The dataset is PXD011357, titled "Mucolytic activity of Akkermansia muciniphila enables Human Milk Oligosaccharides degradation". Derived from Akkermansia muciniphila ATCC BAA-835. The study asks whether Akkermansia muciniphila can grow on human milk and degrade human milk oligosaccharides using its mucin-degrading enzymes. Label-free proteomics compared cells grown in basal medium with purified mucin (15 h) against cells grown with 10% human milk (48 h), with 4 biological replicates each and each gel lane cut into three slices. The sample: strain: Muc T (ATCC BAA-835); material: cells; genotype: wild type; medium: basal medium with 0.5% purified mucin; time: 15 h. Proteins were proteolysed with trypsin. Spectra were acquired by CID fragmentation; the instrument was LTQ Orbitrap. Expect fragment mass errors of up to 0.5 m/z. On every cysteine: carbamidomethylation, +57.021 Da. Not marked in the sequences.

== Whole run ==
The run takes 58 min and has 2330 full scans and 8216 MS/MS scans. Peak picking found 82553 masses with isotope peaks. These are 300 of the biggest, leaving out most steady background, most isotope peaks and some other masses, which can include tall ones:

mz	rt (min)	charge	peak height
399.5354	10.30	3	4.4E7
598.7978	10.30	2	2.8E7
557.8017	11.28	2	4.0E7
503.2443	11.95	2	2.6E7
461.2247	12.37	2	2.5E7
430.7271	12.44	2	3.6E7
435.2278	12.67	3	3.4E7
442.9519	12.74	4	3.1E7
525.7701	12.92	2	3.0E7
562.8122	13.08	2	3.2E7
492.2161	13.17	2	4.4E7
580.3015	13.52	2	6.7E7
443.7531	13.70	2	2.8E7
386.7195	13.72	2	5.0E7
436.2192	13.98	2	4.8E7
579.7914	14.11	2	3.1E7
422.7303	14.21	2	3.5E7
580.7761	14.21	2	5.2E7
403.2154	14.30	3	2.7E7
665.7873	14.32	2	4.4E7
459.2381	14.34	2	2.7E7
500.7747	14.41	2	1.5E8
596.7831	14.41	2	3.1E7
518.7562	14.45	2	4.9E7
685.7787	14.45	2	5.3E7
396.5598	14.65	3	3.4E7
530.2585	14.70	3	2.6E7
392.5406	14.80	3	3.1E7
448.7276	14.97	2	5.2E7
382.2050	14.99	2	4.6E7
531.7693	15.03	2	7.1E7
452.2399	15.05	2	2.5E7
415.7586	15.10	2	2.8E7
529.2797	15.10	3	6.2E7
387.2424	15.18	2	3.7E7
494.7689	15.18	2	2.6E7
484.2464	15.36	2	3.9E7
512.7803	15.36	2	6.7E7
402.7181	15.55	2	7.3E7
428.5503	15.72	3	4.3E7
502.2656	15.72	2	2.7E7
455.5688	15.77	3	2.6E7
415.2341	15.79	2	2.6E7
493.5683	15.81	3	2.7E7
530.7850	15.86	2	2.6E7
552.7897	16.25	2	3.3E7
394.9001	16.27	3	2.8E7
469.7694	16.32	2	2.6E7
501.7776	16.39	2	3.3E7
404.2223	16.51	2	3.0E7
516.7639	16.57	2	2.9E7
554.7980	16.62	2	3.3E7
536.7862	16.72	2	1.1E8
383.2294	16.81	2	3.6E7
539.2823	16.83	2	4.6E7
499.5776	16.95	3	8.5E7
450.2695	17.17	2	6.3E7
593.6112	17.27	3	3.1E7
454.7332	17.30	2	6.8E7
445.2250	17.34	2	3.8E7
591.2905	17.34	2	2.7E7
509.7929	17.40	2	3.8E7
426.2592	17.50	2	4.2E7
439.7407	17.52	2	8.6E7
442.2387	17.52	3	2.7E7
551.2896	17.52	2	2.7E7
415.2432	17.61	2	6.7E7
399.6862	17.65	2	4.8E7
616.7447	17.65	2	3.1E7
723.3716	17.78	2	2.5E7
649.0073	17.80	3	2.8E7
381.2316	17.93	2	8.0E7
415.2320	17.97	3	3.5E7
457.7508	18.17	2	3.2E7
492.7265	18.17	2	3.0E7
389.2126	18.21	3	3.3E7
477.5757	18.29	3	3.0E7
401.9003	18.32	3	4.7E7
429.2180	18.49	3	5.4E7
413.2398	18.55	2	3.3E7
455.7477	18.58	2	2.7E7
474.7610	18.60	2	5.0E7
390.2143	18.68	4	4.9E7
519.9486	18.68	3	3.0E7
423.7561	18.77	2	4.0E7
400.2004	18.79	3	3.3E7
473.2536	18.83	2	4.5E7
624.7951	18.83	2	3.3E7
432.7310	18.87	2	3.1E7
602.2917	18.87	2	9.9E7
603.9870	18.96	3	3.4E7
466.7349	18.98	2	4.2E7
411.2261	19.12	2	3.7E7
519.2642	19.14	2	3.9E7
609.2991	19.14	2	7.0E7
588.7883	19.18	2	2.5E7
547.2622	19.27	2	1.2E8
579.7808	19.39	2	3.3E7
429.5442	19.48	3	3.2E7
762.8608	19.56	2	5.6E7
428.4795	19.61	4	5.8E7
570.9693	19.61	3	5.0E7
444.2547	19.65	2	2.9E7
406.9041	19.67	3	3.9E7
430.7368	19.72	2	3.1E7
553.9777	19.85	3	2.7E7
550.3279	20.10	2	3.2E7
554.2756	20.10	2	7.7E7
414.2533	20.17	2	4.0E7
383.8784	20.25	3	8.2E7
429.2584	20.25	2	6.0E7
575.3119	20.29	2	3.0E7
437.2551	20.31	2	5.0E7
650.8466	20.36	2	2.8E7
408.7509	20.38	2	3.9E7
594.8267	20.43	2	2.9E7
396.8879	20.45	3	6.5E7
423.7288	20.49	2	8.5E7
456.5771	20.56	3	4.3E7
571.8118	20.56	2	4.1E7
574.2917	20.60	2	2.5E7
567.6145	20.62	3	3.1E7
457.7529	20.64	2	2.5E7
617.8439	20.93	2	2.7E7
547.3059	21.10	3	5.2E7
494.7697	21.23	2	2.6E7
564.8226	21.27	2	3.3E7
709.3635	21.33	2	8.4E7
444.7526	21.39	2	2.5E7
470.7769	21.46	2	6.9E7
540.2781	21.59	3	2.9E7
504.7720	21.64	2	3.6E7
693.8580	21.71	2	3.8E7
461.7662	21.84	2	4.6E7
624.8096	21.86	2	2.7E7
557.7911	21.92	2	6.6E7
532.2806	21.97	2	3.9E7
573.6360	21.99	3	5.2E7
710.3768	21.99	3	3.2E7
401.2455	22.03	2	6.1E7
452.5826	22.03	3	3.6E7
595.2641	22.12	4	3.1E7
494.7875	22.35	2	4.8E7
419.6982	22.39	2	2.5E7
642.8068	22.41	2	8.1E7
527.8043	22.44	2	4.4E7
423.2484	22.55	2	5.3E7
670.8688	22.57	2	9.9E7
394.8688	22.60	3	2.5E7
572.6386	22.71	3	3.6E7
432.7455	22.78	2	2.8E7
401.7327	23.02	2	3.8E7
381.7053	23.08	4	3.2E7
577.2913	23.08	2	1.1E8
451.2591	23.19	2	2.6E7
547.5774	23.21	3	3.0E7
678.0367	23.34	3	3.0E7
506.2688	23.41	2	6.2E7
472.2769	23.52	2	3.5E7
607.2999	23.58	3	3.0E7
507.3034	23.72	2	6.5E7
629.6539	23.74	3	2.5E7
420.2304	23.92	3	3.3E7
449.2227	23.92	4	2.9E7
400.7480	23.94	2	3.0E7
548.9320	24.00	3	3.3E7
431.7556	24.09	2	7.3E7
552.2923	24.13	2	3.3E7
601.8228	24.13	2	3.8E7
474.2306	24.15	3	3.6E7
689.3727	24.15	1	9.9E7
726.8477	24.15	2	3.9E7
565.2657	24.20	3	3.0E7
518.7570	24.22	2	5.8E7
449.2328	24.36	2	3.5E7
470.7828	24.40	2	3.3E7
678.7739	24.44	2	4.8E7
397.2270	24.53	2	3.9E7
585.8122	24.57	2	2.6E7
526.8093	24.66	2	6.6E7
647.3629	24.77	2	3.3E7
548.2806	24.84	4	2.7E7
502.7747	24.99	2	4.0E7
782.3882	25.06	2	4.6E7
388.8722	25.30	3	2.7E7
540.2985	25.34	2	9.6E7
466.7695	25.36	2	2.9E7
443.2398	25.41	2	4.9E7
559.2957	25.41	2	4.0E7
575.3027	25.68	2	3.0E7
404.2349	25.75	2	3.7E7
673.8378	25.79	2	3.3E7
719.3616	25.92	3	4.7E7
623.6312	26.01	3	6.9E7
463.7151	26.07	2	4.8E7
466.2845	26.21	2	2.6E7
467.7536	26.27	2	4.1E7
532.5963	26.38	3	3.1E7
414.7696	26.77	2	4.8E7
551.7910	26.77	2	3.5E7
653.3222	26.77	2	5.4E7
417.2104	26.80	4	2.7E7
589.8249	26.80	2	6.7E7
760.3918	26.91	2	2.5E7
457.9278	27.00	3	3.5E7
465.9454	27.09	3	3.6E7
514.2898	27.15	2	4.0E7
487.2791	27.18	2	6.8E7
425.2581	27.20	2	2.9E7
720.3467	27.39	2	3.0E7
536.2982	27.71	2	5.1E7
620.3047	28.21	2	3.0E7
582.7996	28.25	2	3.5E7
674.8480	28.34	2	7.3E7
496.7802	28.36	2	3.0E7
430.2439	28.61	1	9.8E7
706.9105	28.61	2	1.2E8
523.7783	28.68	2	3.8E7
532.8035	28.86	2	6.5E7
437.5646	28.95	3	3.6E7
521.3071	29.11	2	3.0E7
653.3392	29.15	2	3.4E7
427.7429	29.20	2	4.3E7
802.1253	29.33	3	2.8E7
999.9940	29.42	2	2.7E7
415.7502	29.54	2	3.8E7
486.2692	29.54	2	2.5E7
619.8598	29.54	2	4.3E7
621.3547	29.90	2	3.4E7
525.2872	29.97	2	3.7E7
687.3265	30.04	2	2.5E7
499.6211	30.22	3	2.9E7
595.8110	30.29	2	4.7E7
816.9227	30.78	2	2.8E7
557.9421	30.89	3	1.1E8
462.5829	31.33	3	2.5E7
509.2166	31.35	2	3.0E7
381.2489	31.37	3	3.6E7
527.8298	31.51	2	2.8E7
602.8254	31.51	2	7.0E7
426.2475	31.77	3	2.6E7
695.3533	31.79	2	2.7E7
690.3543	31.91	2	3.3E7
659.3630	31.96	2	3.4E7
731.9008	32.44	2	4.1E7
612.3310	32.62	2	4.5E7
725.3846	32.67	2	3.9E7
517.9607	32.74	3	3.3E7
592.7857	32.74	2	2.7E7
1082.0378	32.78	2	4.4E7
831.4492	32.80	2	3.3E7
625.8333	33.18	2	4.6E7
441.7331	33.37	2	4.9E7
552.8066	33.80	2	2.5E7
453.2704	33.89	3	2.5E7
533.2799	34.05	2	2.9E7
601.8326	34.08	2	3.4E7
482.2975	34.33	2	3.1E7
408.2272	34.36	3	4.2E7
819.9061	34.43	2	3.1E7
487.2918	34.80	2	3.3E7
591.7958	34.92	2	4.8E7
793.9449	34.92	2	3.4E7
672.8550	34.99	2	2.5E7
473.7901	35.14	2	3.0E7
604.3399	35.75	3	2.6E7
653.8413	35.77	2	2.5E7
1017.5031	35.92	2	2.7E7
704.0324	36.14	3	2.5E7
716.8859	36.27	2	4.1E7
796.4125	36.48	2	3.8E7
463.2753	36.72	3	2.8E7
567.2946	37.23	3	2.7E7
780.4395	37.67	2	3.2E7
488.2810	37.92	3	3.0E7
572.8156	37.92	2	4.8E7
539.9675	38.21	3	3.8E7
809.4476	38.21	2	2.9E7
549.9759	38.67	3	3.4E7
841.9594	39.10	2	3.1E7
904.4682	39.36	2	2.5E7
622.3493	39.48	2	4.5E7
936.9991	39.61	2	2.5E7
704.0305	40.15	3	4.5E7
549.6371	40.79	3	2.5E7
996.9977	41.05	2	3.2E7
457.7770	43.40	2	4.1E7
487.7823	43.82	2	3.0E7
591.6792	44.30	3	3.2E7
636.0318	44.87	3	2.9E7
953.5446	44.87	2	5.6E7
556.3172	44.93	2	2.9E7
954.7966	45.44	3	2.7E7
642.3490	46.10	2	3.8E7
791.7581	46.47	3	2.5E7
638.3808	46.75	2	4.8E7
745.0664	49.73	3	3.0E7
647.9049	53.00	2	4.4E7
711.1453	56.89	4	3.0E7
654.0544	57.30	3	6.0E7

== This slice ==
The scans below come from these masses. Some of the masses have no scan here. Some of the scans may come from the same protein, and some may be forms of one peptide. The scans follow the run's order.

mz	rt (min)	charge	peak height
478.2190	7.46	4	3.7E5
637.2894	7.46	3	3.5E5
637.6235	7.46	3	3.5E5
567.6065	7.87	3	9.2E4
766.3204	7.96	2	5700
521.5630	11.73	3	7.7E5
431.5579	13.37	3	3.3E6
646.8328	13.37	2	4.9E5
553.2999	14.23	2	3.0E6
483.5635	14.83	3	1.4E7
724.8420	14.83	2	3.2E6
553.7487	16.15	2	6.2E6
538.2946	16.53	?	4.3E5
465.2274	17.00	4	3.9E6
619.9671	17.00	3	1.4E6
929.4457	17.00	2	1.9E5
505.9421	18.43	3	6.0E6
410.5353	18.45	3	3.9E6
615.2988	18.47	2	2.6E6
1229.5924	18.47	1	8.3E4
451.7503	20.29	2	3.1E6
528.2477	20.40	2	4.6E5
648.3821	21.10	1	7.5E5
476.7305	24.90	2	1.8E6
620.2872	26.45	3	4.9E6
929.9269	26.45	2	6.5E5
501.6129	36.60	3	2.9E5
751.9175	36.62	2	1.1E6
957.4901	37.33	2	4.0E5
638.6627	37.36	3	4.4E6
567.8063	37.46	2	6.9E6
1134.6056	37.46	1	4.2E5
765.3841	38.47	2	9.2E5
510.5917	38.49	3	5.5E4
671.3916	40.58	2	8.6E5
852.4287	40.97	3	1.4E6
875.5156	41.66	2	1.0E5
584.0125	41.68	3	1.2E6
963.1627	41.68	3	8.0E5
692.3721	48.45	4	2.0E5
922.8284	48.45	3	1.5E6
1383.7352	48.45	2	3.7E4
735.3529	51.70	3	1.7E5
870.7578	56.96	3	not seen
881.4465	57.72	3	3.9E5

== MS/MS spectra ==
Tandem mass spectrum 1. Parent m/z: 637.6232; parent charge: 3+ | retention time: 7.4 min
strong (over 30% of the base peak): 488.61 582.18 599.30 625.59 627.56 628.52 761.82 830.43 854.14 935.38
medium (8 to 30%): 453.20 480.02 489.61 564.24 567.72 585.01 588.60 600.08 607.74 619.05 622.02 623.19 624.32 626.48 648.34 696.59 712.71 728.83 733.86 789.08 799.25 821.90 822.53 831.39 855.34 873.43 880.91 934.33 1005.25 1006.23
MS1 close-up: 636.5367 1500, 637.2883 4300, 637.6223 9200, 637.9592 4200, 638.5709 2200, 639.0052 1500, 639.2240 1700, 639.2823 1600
Annotation:
453.20	b8++
488.61	b9++
567.72	y12++
582.18	b11++
648.34	b6
830.43	y17++
854.14	b17++
873.43	b18-H2O++
934.33	y10
1005.25	y11
Leading candidate: IHKGPDQEAGEDDGAGEGK picked at isotope +1 0.99
Protein: Cytochrome bd ubiquinol oxidase subunit I (Amuc_1695, B2UM69)

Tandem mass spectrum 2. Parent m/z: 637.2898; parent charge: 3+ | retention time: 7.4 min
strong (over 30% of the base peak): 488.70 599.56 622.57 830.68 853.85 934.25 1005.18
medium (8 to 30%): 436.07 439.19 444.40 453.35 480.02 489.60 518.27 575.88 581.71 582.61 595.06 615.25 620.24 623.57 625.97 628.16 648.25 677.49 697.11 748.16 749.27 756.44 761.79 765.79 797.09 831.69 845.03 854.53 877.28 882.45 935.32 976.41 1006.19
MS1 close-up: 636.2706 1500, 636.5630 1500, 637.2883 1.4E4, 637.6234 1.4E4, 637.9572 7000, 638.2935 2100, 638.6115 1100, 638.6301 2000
Annotation:
436.07	b4
439.19	y9++
453.35	b8++
488.70	b9++
518.27	y6
581.71	b11++
599.56	y18+++
620.24	a6
648.25	b6
748.16	y8
749.27	y8 M+1
830.68	y17++
853.85	b17++
877.28	y9
882.45	b18++
934.25	y10
935.32	y10 M+1
976.41	b9
1005.18	y11
1006.19	y11 M+1
Leading candidate: IHKGPDQEAGEDDGAGEGK 0.99
Protein: Cytochrome bd ubiquinol oxidase subunit I (Amuc_1695, B2UM69)

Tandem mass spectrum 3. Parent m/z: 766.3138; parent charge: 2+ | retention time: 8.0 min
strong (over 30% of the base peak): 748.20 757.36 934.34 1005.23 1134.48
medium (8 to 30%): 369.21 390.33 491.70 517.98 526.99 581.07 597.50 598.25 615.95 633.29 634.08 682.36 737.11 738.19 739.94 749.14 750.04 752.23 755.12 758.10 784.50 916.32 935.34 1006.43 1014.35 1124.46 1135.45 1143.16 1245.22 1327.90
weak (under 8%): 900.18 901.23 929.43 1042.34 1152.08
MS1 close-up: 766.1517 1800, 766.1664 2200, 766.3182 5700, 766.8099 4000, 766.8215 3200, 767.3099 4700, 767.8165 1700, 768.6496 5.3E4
Relative to scan 2, this peptide measures about 378.23 Da lighter. The peaks in common include scan 2's y8, y10 and y11. Moved by the same mass: scan 2's b9 to 598.25 (b6 here).
Annotation:
390.33	y4
526.99	b5
581.07	b6-NH3
598.25	b6
633.29	y7
748.20	y8
749.14	y8 M+1
757.36	prec-H2O++
758.10	prec-NH3++
784.50	b8
916.32	y10-H2O
934.34	y10
935.34	y10 M+1
1005.23	y11
1006.43	y11 M+1
1014.35	b10
1124.46	b12-H2O
1134.48	y12
1135.45	y12 M+1
Leading candidate: GPDQEAGEDDGAGEGK 0.99
Protein: Cytochrome bd ubiquinol oxidase subunit I (Amuc_1695, B2UM69)

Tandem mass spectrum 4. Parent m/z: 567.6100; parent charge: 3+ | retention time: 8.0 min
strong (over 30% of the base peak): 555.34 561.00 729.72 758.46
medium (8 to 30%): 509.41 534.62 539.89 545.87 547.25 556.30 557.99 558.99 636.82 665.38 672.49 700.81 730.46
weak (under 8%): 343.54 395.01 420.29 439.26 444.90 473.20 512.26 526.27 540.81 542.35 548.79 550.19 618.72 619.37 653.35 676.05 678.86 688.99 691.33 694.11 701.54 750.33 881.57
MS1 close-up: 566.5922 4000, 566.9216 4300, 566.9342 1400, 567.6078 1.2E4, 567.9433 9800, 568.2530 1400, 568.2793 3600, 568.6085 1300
Annotation: -
Leading candidate: not identified

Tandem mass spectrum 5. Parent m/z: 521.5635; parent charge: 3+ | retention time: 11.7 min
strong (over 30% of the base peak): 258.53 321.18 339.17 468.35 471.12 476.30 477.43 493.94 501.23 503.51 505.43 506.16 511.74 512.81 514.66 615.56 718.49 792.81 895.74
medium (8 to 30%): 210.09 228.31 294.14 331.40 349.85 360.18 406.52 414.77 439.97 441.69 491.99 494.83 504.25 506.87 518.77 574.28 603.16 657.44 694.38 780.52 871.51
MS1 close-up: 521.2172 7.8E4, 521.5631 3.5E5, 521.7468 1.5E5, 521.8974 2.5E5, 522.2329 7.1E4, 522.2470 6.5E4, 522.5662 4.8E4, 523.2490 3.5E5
Annotation: -
Leading candidate: none found

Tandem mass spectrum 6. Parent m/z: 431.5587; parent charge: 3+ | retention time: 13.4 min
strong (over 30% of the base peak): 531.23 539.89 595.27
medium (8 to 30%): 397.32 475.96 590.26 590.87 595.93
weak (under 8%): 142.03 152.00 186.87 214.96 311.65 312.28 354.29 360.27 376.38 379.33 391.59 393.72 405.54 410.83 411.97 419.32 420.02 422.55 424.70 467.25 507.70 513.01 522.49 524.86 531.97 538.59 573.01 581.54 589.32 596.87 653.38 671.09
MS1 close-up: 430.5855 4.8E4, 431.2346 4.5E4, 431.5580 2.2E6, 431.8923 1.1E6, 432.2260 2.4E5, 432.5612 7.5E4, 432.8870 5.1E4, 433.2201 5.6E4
Annotation:
411.97	y7++
475.96	y8++
531.23	b9++
539.89	y9++
590.26	y10++
653.38	b6-H2O
Leading candidate: LTQQAEDKFGR 0.99
Protein: Tetratricopeptide TPR_2 repeat protein (Amuc_1943, B2UNP0)

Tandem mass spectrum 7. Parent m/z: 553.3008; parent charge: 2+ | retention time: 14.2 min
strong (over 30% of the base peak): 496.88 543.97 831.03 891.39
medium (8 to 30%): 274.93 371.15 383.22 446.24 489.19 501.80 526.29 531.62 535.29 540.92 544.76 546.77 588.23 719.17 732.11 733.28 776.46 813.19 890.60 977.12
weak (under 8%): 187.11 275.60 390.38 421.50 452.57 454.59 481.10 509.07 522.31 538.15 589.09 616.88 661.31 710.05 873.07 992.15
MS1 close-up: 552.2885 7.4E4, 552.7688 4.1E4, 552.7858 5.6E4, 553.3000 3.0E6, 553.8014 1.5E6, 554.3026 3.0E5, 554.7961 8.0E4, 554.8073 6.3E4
Annotation:
187.11	a2
274.93	y2
446.24	y8++
489.19	y4
496.88	y9++
543.97	prec-H2O++
588.23	y5
719.17	y6
776.46	y7
813.19	b8-H2O
831.03	b8
891.39	y8
Leading candidate: LTDGMVVDKK 0.99
Protein: Glycoside hydrolase family 31 (Amuc_1008, B2UQU9)

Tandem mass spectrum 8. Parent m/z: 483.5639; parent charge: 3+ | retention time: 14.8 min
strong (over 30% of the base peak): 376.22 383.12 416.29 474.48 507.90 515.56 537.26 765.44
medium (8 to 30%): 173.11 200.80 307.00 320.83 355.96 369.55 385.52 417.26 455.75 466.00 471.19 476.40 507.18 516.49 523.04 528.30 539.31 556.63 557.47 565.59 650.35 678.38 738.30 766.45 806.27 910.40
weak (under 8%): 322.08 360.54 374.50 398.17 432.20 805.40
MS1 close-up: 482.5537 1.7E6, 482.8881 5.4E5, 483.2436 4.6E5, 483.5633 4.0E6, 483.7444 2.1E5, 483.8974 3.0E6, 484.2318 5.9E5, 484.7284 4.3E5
Annotation:
360.54	b7-H2O++
369.55	b7++
376.22	y4
398.17	b8++
455.75	b9++
528.30	b10-H2O++
537.26	b10++
539.31	y5
565.59	b11++
738.30	b7
910.40	b9
Leading candidate: LHVTESAGDYGSGR 0.90
Protein: Glycoside hydrolase family 31 (Amuc_1008, B2UQU9)

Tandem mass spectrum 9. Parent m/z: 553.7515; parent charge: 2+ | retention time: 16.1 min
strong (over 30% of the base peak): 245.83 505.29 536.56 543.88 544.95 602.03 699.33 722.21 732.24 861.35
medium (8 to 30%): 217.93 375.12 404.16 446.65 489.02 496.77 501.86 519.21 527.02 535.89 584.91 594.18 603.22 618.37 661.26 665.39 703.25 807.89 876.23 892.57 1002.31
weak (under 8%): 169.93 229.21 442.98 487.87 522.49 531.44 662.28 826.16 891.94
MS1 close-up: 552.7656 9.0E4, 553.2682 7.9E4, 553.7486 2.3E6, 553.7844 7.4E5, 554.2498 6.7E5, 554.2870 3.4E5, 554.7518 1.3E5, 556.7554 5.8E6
Annotation:
217.93	a2
229.21	b2-NH3
245.83	b2
375.12	b3
404.16	y3
487.87	y8-H2O++
489.02	b4
496.77	y8++
505.29	y4
544.95	prec-H2O++
602.03	b5
618.37	y5
703.25	b6
732.24	y6
861.35	y7
Leading candidate: NMENLTNDR 0.99
Protein: Glycoside hydrolase family 31 (Amuc_1008, B2UQU9)

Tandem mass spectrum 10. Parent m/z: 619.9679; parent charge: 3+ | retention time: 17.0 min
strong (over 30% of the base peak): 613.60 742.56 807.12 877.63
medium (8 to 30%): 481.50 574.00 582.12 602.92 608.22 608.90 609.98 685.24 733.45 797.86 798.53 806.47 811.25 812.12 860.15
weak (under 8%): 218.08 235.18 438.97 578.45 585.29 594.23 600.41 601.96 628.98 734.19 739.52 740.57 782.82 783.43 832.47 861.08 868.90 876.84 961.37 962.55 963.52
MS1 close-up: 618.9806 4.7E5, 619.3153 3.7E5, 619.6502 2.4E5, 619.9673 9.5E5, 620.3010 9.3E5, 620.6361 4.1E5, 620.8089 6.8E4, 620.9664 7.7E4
Annotation:
218.08	a2
578.45	y10++
582.12	y15+++
585.29	b5-NH3
628.98	y11++
685.24	b6-H2O or y12++
733.45	y13-H2O++
742.56	y13++
807.12	y14++
Leading candidate: NMENLTNDRLHTNGTK 0.90
Protein: Glycoside hydrolase family 31 (Amuc_1008, B2UQU9)

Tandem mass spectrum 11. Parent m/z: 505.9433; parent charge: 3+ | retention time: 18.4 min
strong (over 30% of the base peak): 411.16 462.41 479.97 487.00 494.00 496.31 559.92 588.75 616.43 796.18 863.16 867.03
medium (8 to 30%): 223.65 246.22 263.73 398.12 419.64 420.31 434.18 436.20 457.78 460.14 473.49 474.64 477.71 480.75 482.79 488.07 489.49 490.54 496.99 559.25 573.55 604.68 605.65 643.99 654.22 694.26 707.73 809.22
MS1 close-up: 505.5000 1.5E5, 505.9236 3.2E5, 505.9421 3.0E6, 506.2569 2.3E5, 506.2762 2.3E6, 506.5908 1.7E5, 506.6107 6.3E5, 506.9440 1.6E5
Annotation: -
Leading candidate: none found

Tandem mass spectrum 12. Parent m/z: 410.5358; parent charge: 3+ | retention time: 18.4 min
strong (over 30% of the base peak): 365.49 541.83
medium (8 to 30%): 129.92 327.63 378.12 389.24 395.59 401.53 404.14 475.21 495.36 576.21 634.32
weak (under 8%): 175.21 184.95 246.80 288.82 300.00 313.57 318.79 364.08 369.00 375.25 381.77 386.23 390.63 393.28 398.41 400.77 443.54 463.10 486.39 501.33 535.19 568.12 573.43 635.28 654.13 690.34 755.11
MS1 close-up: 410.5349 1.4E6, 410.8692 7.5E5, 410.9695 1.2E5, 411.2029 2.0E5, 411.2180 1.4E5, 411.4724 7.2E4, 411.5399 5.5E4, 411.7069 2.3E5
Annotation:
129.92	y1-NH3
288.82	y6++
327.63	b6++
378.12	b7++
381.77	y7++
386.23	y4-H2O
404.14	y4
463.10	b9++
475.21	y5
541.83	b11++
576.21	y6
654.13	b6
755.11	b7
Leading candidate: DGHSAWTAVSAK 0.99
Protein: Glycoside hydrolase family 31 (Amuc_1008, B2UQU9)

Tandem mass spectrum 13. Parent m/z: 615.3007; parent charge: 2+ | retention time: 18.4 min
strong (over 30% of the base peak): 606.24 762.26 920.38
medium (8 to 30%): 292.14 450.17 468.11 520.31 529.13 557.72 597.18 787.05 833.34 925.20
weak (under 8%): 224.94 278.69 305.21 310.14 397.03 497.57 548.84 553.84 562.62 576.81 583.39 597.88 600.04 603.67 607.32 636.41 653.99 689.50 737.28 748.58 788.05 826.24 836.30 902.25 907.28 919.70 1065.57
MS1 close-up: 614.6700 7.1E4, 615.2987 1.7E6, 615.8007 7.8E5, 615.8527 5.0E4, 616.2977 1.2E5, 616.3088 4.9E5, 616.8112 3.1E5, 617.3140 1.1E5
Annotation:
292.14	b3-H2O
305.21	y3
310.14	b3
397.03	b4
450.17	b5-H2O
468.11	b5
520.31	y10-H2O++
529.13	y10++
557.72	y11++
606.24	prec-H2O++
737.28	b7-H2O
762.26	y7
826.24	b8
833.34	y8
907.28	b9-H2O
920.38	y9
925.20	b9
Leading candidate: DGHSAWTAVSAK 0.99
Protein: Glycoside hydrolase family 31 (Amuc_1008, B2UQU9)

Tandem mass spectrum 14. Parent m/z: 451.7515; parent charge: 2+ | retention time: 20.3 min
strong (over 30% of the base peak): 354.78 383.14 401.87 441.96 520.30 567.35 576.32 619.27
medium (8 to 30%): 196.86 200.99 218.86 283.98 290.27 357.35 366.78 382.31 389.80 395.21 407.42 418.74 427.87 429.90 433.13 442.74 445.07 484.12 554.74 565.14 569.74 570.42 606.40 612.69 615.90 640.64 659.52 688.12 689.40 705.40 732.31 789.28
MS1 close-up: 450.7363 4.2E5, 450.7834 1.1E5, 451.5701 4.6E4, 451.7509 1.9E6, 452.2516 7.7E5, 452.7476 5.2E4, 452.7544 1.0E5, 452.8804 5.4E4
Annotation:
283.98	b3
290.27	y2
366.78	y6++
383.14	b4
395.21	y7++
484.12	b5
520.30	y4
619.27	y5
732.31	y6
789.28	y7
Leading candidate: LGLVTEDR 0.99
Protein: L-aspartate oxidase (Amuc_1079, B2UR20)

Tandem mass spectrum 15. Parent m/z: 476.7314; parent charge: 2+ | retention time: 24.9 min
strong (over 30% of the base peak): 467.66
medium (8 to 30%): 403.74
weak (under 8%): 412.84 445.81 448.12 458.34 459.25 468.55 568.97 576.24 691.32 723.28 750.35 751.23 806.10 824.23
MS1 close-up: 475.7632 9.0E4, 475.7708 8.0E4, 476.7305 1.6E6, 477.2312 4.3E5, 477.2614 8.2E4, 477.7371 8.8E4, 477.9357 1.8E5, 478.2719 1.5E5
Annotation:
403.74	y6-H2O++
412.84	y6++
448.12	y3
467.66	prec-H2O++
576.24	y4
691.32	b6
723.28	y5
Leading candidate: AGTFQWDK 0.99
Protein: Glycoside hydrolase family 31 (Amuc_1008, B2UQU9)

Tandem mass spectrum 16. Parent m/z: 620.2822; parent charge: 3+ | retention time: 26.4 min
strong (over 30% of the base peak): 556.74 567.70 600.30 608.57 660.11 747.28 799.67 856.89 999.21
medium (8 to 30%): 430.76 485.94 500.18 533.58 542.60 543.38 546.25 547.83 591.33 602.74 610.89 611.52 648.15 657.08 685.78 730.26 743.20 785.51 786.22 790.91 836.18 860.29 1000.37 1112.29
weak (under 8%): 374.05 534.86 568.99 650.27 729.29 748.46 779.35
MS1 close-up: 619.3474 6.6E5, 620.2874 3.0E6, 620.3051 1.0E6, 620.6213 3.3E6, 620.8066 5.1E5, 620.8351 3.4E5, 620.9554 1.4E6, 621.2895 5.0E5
Annotation:
374.05	y3
430.76	y8++
485.94	b5-NH3
500.18	b9++
546.25	y5
547.83	b10-H2O++
556.74	b10++
591.33	b11-H2O++
600.30	b11++
648.15	b12-H2O++
650.27	b6
657.08	b12++
660.11	y6
685.78	b13++
729.29	y7-H2O
730.26	y7-NH3
743.20	b14++
747.28	y7
748.46	y7 M+1
779.35	b7
790.91	b15-H2O++
799.67	b15++
836.18	b8
856.89	b16++
860.29	y8
999.21	b9
1000.37	b9 M+1
1112.29	b10
Leading candidate: KGDSDFEGYISNGDINK 0.90
Protein: Glycoside hydrolase family 31 (Amuc_1008, B2UQU9)

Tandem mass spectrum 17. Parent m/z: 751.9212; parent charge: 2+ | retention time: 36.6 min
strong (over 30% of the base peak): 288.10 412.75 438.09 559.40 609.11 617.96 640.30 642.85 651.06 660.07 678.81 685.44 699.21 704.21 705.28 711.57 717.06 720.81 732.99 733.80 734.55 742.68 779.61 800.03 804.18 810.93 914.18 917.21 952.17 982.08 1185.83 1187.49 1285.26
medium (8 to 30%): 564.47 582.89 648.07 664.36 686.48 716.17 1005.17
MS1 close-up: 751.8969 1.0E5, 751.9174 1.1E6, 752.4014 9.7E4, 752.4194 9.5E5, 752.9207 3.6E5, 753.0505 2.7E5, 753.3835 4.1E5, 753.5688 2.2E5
Annotation:
559.40	y10++
699.21	b7
742.68	prec-H2O++
804.18	y7
917.21	y8
1285.26	b12
Leading candidate: LASNSLLECVVVAK 0.90
Protein: L-aspartate oxidase (Amuc_1079, B2UR20)

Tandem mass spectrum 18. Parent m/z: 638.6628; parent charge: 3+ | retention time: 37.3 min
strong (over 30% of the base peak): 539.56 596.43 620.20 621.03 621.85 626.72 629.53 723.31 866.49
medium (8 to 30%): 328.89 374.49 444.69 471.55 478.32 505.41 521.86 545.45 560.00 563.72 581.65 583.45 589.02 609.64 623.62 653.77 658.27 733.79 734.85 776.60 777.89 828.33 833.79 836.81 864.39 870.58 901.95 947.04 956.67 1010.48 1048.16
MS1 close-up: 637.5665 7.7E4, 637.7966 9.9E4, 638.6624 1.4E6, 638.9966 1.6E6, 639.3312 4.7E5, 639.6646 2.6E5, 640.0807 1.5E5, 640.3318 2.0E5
Annotation:
539.56	b9++
596.43	b10++
653.77	b11++
723.31	y6
734.85	b12++
776.60	b13-H2O++
828.33	b7
870.58	b15++
Leading candidate: IDRNDLTSYINYTGLR 0.90
Protein: Glycoside hydrolase family 31 (Amuc_1008, B2UQU9)

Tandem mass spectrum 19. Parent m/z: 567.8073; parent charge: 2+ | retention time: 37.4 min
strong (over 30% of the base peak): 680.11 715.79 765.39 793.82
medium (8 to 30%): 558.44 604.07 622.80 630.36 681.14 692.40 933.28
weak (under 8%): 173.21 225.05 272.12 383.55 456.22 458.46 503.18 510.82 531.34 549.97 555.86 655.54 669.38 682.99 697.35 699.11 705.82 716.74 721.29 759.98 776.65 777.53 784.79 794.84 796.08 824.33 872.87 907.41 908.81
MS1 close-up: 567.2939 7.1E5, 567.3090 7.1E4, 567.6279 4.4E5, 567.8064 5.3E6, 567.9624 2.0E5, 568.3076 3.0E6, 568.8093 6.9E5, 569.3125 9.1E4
Annotation:
456.22	y4-H2O
531.34	y5
558.44	prec-H2O++
604.07	b5
630.36	y6
Leading candidate: DLEFVGVEVK 0.90
Protein: Glycoside hydrolase family 31 (Amuc_1008, B2UQU9)

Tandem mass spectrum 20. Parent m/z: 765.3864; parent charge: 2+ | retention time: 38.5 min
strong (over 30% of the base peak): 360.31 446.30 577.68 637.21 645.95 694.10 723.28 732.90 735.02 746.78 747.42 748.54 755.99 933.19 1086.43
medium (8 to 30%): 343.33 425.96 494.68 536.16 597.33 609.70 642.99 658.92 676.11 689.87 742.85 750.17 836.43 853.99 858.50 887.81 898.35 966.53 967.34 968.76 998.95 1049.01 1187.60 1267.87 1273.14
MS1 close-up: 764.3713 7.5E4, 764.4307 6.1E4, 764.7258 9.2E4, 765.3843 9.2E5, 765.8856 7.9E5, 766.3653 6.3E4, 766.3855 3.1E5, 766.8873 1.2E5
Annotation:
343.33	b3
425.96	b4-H2O
446.30	y4
676.11	b6-H2O
694.10	b6
723.28	y6
755.99	prec-H2O++
836.43	y7
1086.43	y9
1187.60	y10
Leading candidate: NDLTSYINYTGLR 0.99
Protein: Glycoside hydrolase family 31 (Amuc_1008, B2UQU9)

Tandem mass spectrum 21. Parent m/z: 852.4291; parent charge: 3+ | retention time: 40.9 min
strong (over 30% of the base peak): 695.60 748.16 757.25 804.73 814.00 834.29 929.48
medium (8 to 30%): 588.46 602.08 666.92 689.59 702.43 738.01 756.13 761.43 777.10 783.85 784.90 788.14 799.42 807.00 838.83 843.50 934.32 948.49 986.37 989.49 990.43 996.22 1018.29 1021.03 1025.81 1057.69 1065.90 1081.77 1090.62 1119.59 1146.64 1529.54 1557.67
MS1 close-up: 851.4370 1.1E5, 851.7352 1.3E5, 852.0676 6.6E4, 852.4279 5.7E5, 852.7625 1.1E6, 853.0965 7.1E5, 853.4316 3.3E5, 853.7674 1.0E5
Annotation:
666.92	b12-H2O++
702.43	y13-H2O++
757.25	b13++
814.00	b14++
838.83	y16++
929.48	y9
948.49	b17++ or a8
996.22	b18-H2O++
1025.81	y19++
Leading candidate: EIYVFKVPGTESYLPGDINNDGK 0.90
Protein: Glycoside hydrolase family 31 (Amuc_1008, B2UQU9)

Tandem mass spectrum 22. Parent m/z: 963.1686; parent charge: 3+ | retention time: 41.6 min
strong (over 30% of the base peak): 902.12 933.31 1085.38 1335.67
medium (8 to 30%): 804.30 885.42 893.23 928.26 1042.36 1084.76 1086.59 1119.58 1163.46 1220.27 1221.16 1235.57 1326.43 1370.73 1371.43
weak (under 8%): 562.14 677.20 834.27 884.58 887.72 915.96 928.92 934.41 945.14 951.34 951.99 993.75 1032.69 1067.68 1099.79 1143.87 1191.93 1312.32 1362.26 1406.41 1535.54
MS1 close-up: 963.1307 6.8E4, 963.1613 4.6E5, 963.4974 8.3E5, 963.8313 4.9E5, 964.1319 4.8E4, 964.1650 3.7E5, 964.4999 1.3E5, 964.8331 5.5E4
Annotation:
562.14	y6
804.30	y8
834.27	b16++
885.42	b17++
893.23	y18-H2O++ or y18-NH3++
902.12	y18++
928.26	b18++
933.31	y9
934.41	y9 M+1
993.75	y20++
1042.36	b20++
1085.38	b10
1099.79	b21++
1119.58	y11
1163.46	b22++
1191.93	b23++
1220.27	y12
1221.16	y12 M+1
1235.57	b24++
1326.43	b26-H2O++
1335.67	b26++
1362.26	b27-H2O++
1371.43	b27++
1406.41	y14
1535.54	y15
Leading candidate: TKANPLEFAIPGIEGETSVENQGSSLAK 0.90
Protein: Glycoside hydrolase family 31 (Amuc_1008, B2UQU9)

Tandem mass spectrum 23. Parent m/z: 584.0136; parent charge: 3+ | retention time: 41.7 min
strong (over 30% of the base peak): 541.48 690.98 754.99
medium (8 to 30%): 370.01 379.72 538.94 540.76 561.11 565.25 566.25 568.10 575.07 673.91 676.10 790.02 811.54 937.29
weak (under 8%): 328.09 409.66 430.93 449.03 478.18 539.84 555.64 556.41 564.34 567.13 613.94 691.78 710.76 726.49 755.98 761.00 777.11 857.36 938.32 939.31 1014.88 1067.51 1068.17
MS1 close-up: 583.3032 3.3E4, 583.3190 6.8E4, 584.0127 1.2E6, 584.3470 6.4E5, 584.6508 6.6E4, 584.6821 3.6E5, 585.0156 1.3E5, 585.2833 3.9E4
Annotation:
370.01	b5
541.48	y16+++
561.11	b13++
690.98	y13++
726.49	y14++
754.99	y15++
811.54	y16++
Leading candidate: AGLGAPAVVVIGDVVKER 0.90
Protein: uroporphyrinogen-III C-methyltransferase (Amuc_0896, B2UQJ4)

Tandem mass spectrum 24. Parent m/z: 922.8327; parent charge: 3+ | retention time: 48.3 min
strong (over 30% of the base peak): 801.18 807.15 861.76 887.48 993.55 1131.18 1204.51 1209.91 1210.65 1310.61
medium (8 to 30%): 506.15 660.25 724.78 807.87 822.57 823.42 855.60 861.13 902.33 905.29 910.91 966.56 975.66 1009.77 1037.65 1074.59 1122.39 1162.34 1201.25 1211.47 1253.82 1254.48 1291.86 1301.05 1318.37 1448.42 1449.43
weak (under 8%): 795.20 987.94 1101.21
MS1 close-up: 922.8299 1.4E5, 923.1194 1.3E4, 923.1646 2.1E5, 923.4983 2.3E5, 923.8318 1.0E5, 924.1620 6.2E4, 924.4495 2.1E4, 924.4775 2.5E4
Annotation:
506.15	y4
660.25	b12++ or y12++
724.78	b13++ or y13++
807.15	y22+++
823.42	b15++
887.48	b16++
966.56	b18++
987.94	y18++
993.55	y9
1009.77	b19++
1037.65	y19++
1074.59	b20++
1122.39	y10
1131.18	b21++
1204.51	b22++
1209.91	y22++
1254.48	b23++
1291.86	y23++
1310.61	b24++
1318.37	y12
1448.42	b13
1449.43	b13 M+1
Leading candidate: ALYPTFVNIGDKEPVEGTSELFVLK 0.90
Protein: Glycoside hydrolase family 31 (Amuc_1008, B2UQU9)

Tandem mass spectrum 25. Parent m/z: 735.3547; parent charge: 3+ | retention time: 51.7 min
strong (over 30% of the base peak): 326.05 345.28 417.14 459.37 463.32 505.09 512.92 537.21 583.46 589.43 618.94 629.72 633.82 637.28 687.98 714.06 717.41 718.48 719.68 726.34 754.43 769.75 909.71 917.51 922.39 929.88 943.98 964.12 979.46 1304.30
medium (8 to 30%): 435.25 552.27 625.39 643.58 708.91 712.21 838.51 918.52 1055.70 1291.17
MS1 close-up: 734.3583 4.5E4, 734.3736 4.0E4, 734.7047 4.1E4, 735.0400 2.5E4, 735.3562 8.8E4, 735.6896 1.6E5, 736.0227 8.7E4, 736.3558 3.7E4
Annotation: -
Leading candidate: no peptide assigned

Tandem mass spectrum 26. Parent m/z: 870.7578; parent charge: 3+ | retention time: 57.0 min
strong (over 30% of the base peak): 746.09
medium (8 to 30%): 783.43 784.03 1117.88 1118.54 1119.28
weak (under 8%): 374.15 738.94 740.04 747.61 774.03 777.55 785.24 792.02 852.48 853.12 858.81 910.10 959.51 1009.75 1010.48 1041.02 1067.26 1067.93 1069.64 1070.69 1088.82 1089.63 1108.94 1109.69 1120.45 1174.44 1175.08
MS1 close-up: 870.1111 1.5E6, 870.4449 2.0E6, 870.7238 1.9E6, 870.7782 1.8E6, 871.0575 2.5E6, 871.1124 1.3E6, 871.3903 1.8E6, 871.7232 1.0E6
Annotation: -
Leading candidate: no reliable match

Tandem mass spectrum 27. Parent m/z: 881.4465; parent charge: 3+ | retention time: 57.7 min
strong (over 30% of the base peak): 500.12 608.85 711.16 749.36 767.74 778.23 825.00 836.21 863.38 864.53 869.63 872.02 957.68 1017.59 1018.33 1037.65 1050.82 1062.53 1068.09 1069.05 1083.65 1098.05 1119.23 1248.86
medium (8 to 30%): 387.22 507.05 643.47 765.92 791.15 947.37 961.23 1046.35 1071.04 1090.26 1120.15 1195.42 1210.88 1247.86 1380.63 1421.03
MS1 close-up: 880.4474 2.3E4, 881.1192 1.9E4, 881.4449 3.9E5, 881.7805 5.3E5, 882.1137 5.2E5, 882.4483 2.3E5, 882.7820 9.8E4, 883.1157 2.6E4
Annotation:
507.05	y4
711.16	b13++
767.74	b14++
778.23	y7
961.23	b18++
1018.33	b19++
1037.65	y9
1090.26	y10-H2O
1248.86	b23++
Leading candidate: SQDGTGEFYILPLLACVGITSLCK 0.60
Protein: NADH-quinone oxidoreductase subunit N (nuoN, B2ULN7), if the peptide is right

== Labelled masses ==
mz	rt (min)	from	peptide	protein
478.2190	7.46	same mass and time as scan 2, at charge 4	IHKGPDQEAGEDDGAGEGK	Cytochrome bd ubiquinol oxidase subunit I (B2UM69)
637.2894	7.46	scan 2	IHKGPDQEAGEDDGAGEGK	Cytochrome bd ubiquinol oxidase subunit I (B2UM69)
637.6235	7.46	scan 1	IHKGPDQEAGEDDGAGEGK picked at isotope +1	Cytochrome bd ubiquinol oxidase subunit I (B2UM69)
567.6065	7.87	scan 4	unknown	-
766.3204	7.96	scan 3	GPDQEAGEDDGAGEGK	Cytochrome bd ubiquinol oxidase subunit I (B2UM69)
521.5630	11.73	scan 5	unknown	-
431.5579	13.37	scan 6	LTQQAEDKFGR	Tetratricopeptide TPR_2 repeat protein (B2UNP0)
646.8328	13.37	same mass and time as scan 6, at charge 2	LTQQAEDKFGR	Tetratricopeptide TPR_2 repeat protein (B2UNP0)
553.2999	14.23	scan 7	LTDGMVVDKK	Glycoside hydrolase family 31 (B2UQU9)
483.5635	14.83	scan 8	LHVTESAGDYGSGR	Glycoside hydrolase family 31 (B2UQU9)
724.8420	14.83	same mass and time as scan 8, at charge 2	LHVTESAGDYGSGR	Glycoside hydrolase family 31 (B2UQU9)
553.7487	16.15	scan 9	NMENLTNDR	Glycoside hydrolase family 31 (B2UQU9)
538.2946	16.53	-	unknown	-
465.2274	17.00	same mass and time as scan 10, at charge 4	NMENLTNDRLHTNGTK	Glycoside hydrolase family 31 (B2UQU9)
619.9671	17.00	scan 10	NMENLTNDRLHTNGTK	Glycoside hydrolase family 31 (B2UQU9)
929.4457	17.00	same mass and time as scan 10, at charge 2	NMENLTNDRLHTNGTK	Glycoside hydrolase family 31 (B2UQU9)
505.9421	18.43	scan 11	unknown	-
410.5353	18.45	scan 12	DGHSAWTAVSAK	Glycoside hydrolase family 31 (B2UQU9)
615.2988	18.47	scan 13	DGHSAWTAVSAK	Glycoside hydrolase family 31 (B2UQU9)
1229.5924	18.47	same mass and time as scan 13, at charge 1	DGHSAWTAVSAK	Glycoside hydrolase family 31 (B2UQU9)
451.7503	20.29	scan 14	LGLVTEDR	L-aspartate oxidase (B2UR20)
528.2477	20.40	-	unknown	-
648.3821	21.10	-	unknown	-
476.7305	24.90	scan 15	AGTFQWDK	Glycoside hydrolase family 31 (B2UQU9)
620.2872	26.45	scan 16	KGDSDFEGYISNGDINK	Glycoside hydrolase family 31 (B2UQU9)
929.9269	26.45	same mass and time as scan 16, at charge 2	KGDSDFEGYISNGDINK	Glycoside hydrolase family 31 (B2UQU9)
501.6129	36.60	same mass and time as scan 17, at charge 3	LASNSLLECVVVAK	L-aspartate oxidase (B2UR20)
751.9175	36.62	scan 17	LASNSLLECVVVAK	L-aspartate oxidase (B2UR20)
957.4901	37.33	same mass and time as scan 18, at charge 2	IDRNDLTSYINYTGLR	Glycoside hydrolase family 31 (B2UQU9)
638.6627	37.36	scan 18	IDRNDLTSYINYTGLR	Glycoside hydrolase family 31 (B2UQU9)
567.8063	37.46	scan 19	DLEFVGVEVK	Glycoside hydrolase family 31 (B2UQU9)
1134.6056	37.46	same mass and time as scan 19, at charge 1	DLEFVGVEVK	Glycoside hydrolase family 31 (B2UQU9)
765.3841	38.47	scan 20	NDLTSYINYTGLR	Glycoside hydrolase family 31 (B2UQU9)
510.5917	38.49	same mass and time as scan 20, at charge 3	NDLTSYINYTGLR	Glycoside hydrolase family 31 (B2UQU9)
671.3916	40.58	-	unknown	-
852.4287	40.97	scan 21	EIYVFKVPGTESYLPGDINNDGK	Glycoside hydrolase family 31 (B2UQU9)
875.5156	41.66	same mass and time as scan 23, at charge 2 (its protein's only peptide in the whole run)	AGLGAPAVVVIGDVVKER	uroporphyrinogen-III C-methyltransferase (B2UQJ4) (rests on one peptide)
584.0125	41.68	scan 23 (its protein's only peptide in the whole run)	AGLGAPAVVVIGDVVKER	uroporphyrinogen-III C-methyltransferase (B2UQJ4) (rests on one peptide)
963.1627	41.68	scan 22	TKANPLEFAIPGIEGETSVENQGSSLAK	Glycoside hydrolase family 31 (B2UQU9)
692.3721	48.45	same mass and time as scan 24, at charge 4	ALYPTFVNIGDKEPVEGTSELFVLK	Glycoside hydrolase family 31 (B2UQU9)
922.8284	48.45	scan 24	ALYPTFVNIGDKEPVEGTSELFVLK	Glycoside hydrolase family 31 (B2UQU9)
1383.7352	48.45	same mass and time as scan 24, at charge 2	ALYPTFVNIGDKEPVEGTSELFVLK	Glycoside hydrolase family 31 (B2UQU9)
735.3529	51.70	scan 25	unknown	-
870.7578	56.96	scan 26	unknown	-
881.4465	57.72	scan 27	SQDGTGEFYILPLLACVGITSLCK (uncertain)	nuoN, if the peptide is right

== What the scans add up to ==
- Scans 1, 2 and 3: 2 peptides of Cytochrome bd ubiquinol oxidase subunit I (Amuc_1695, B2UM69). These scans cover residues 433-451 of its 459 residues.
- Scans 7, 8, 9, 10, 12, 13, 15, 16, 18, 19, 20, 21, 22 and 24: 13 peptides of Glycoside hydrolase family 31 (Amuc_1008, B2UQU9). These scans cover residues 929-968, 1034-1041, 1061-1130, 1230-1239, 1243-1283 and 1296-1305 of its 1311 residues.
- Scans 14 and 17: 2 peptides of L-aspartate oxidase (Amuc_1079, B2UR20). These scans cover residues 163-170 and 384-397 of its 534 residues.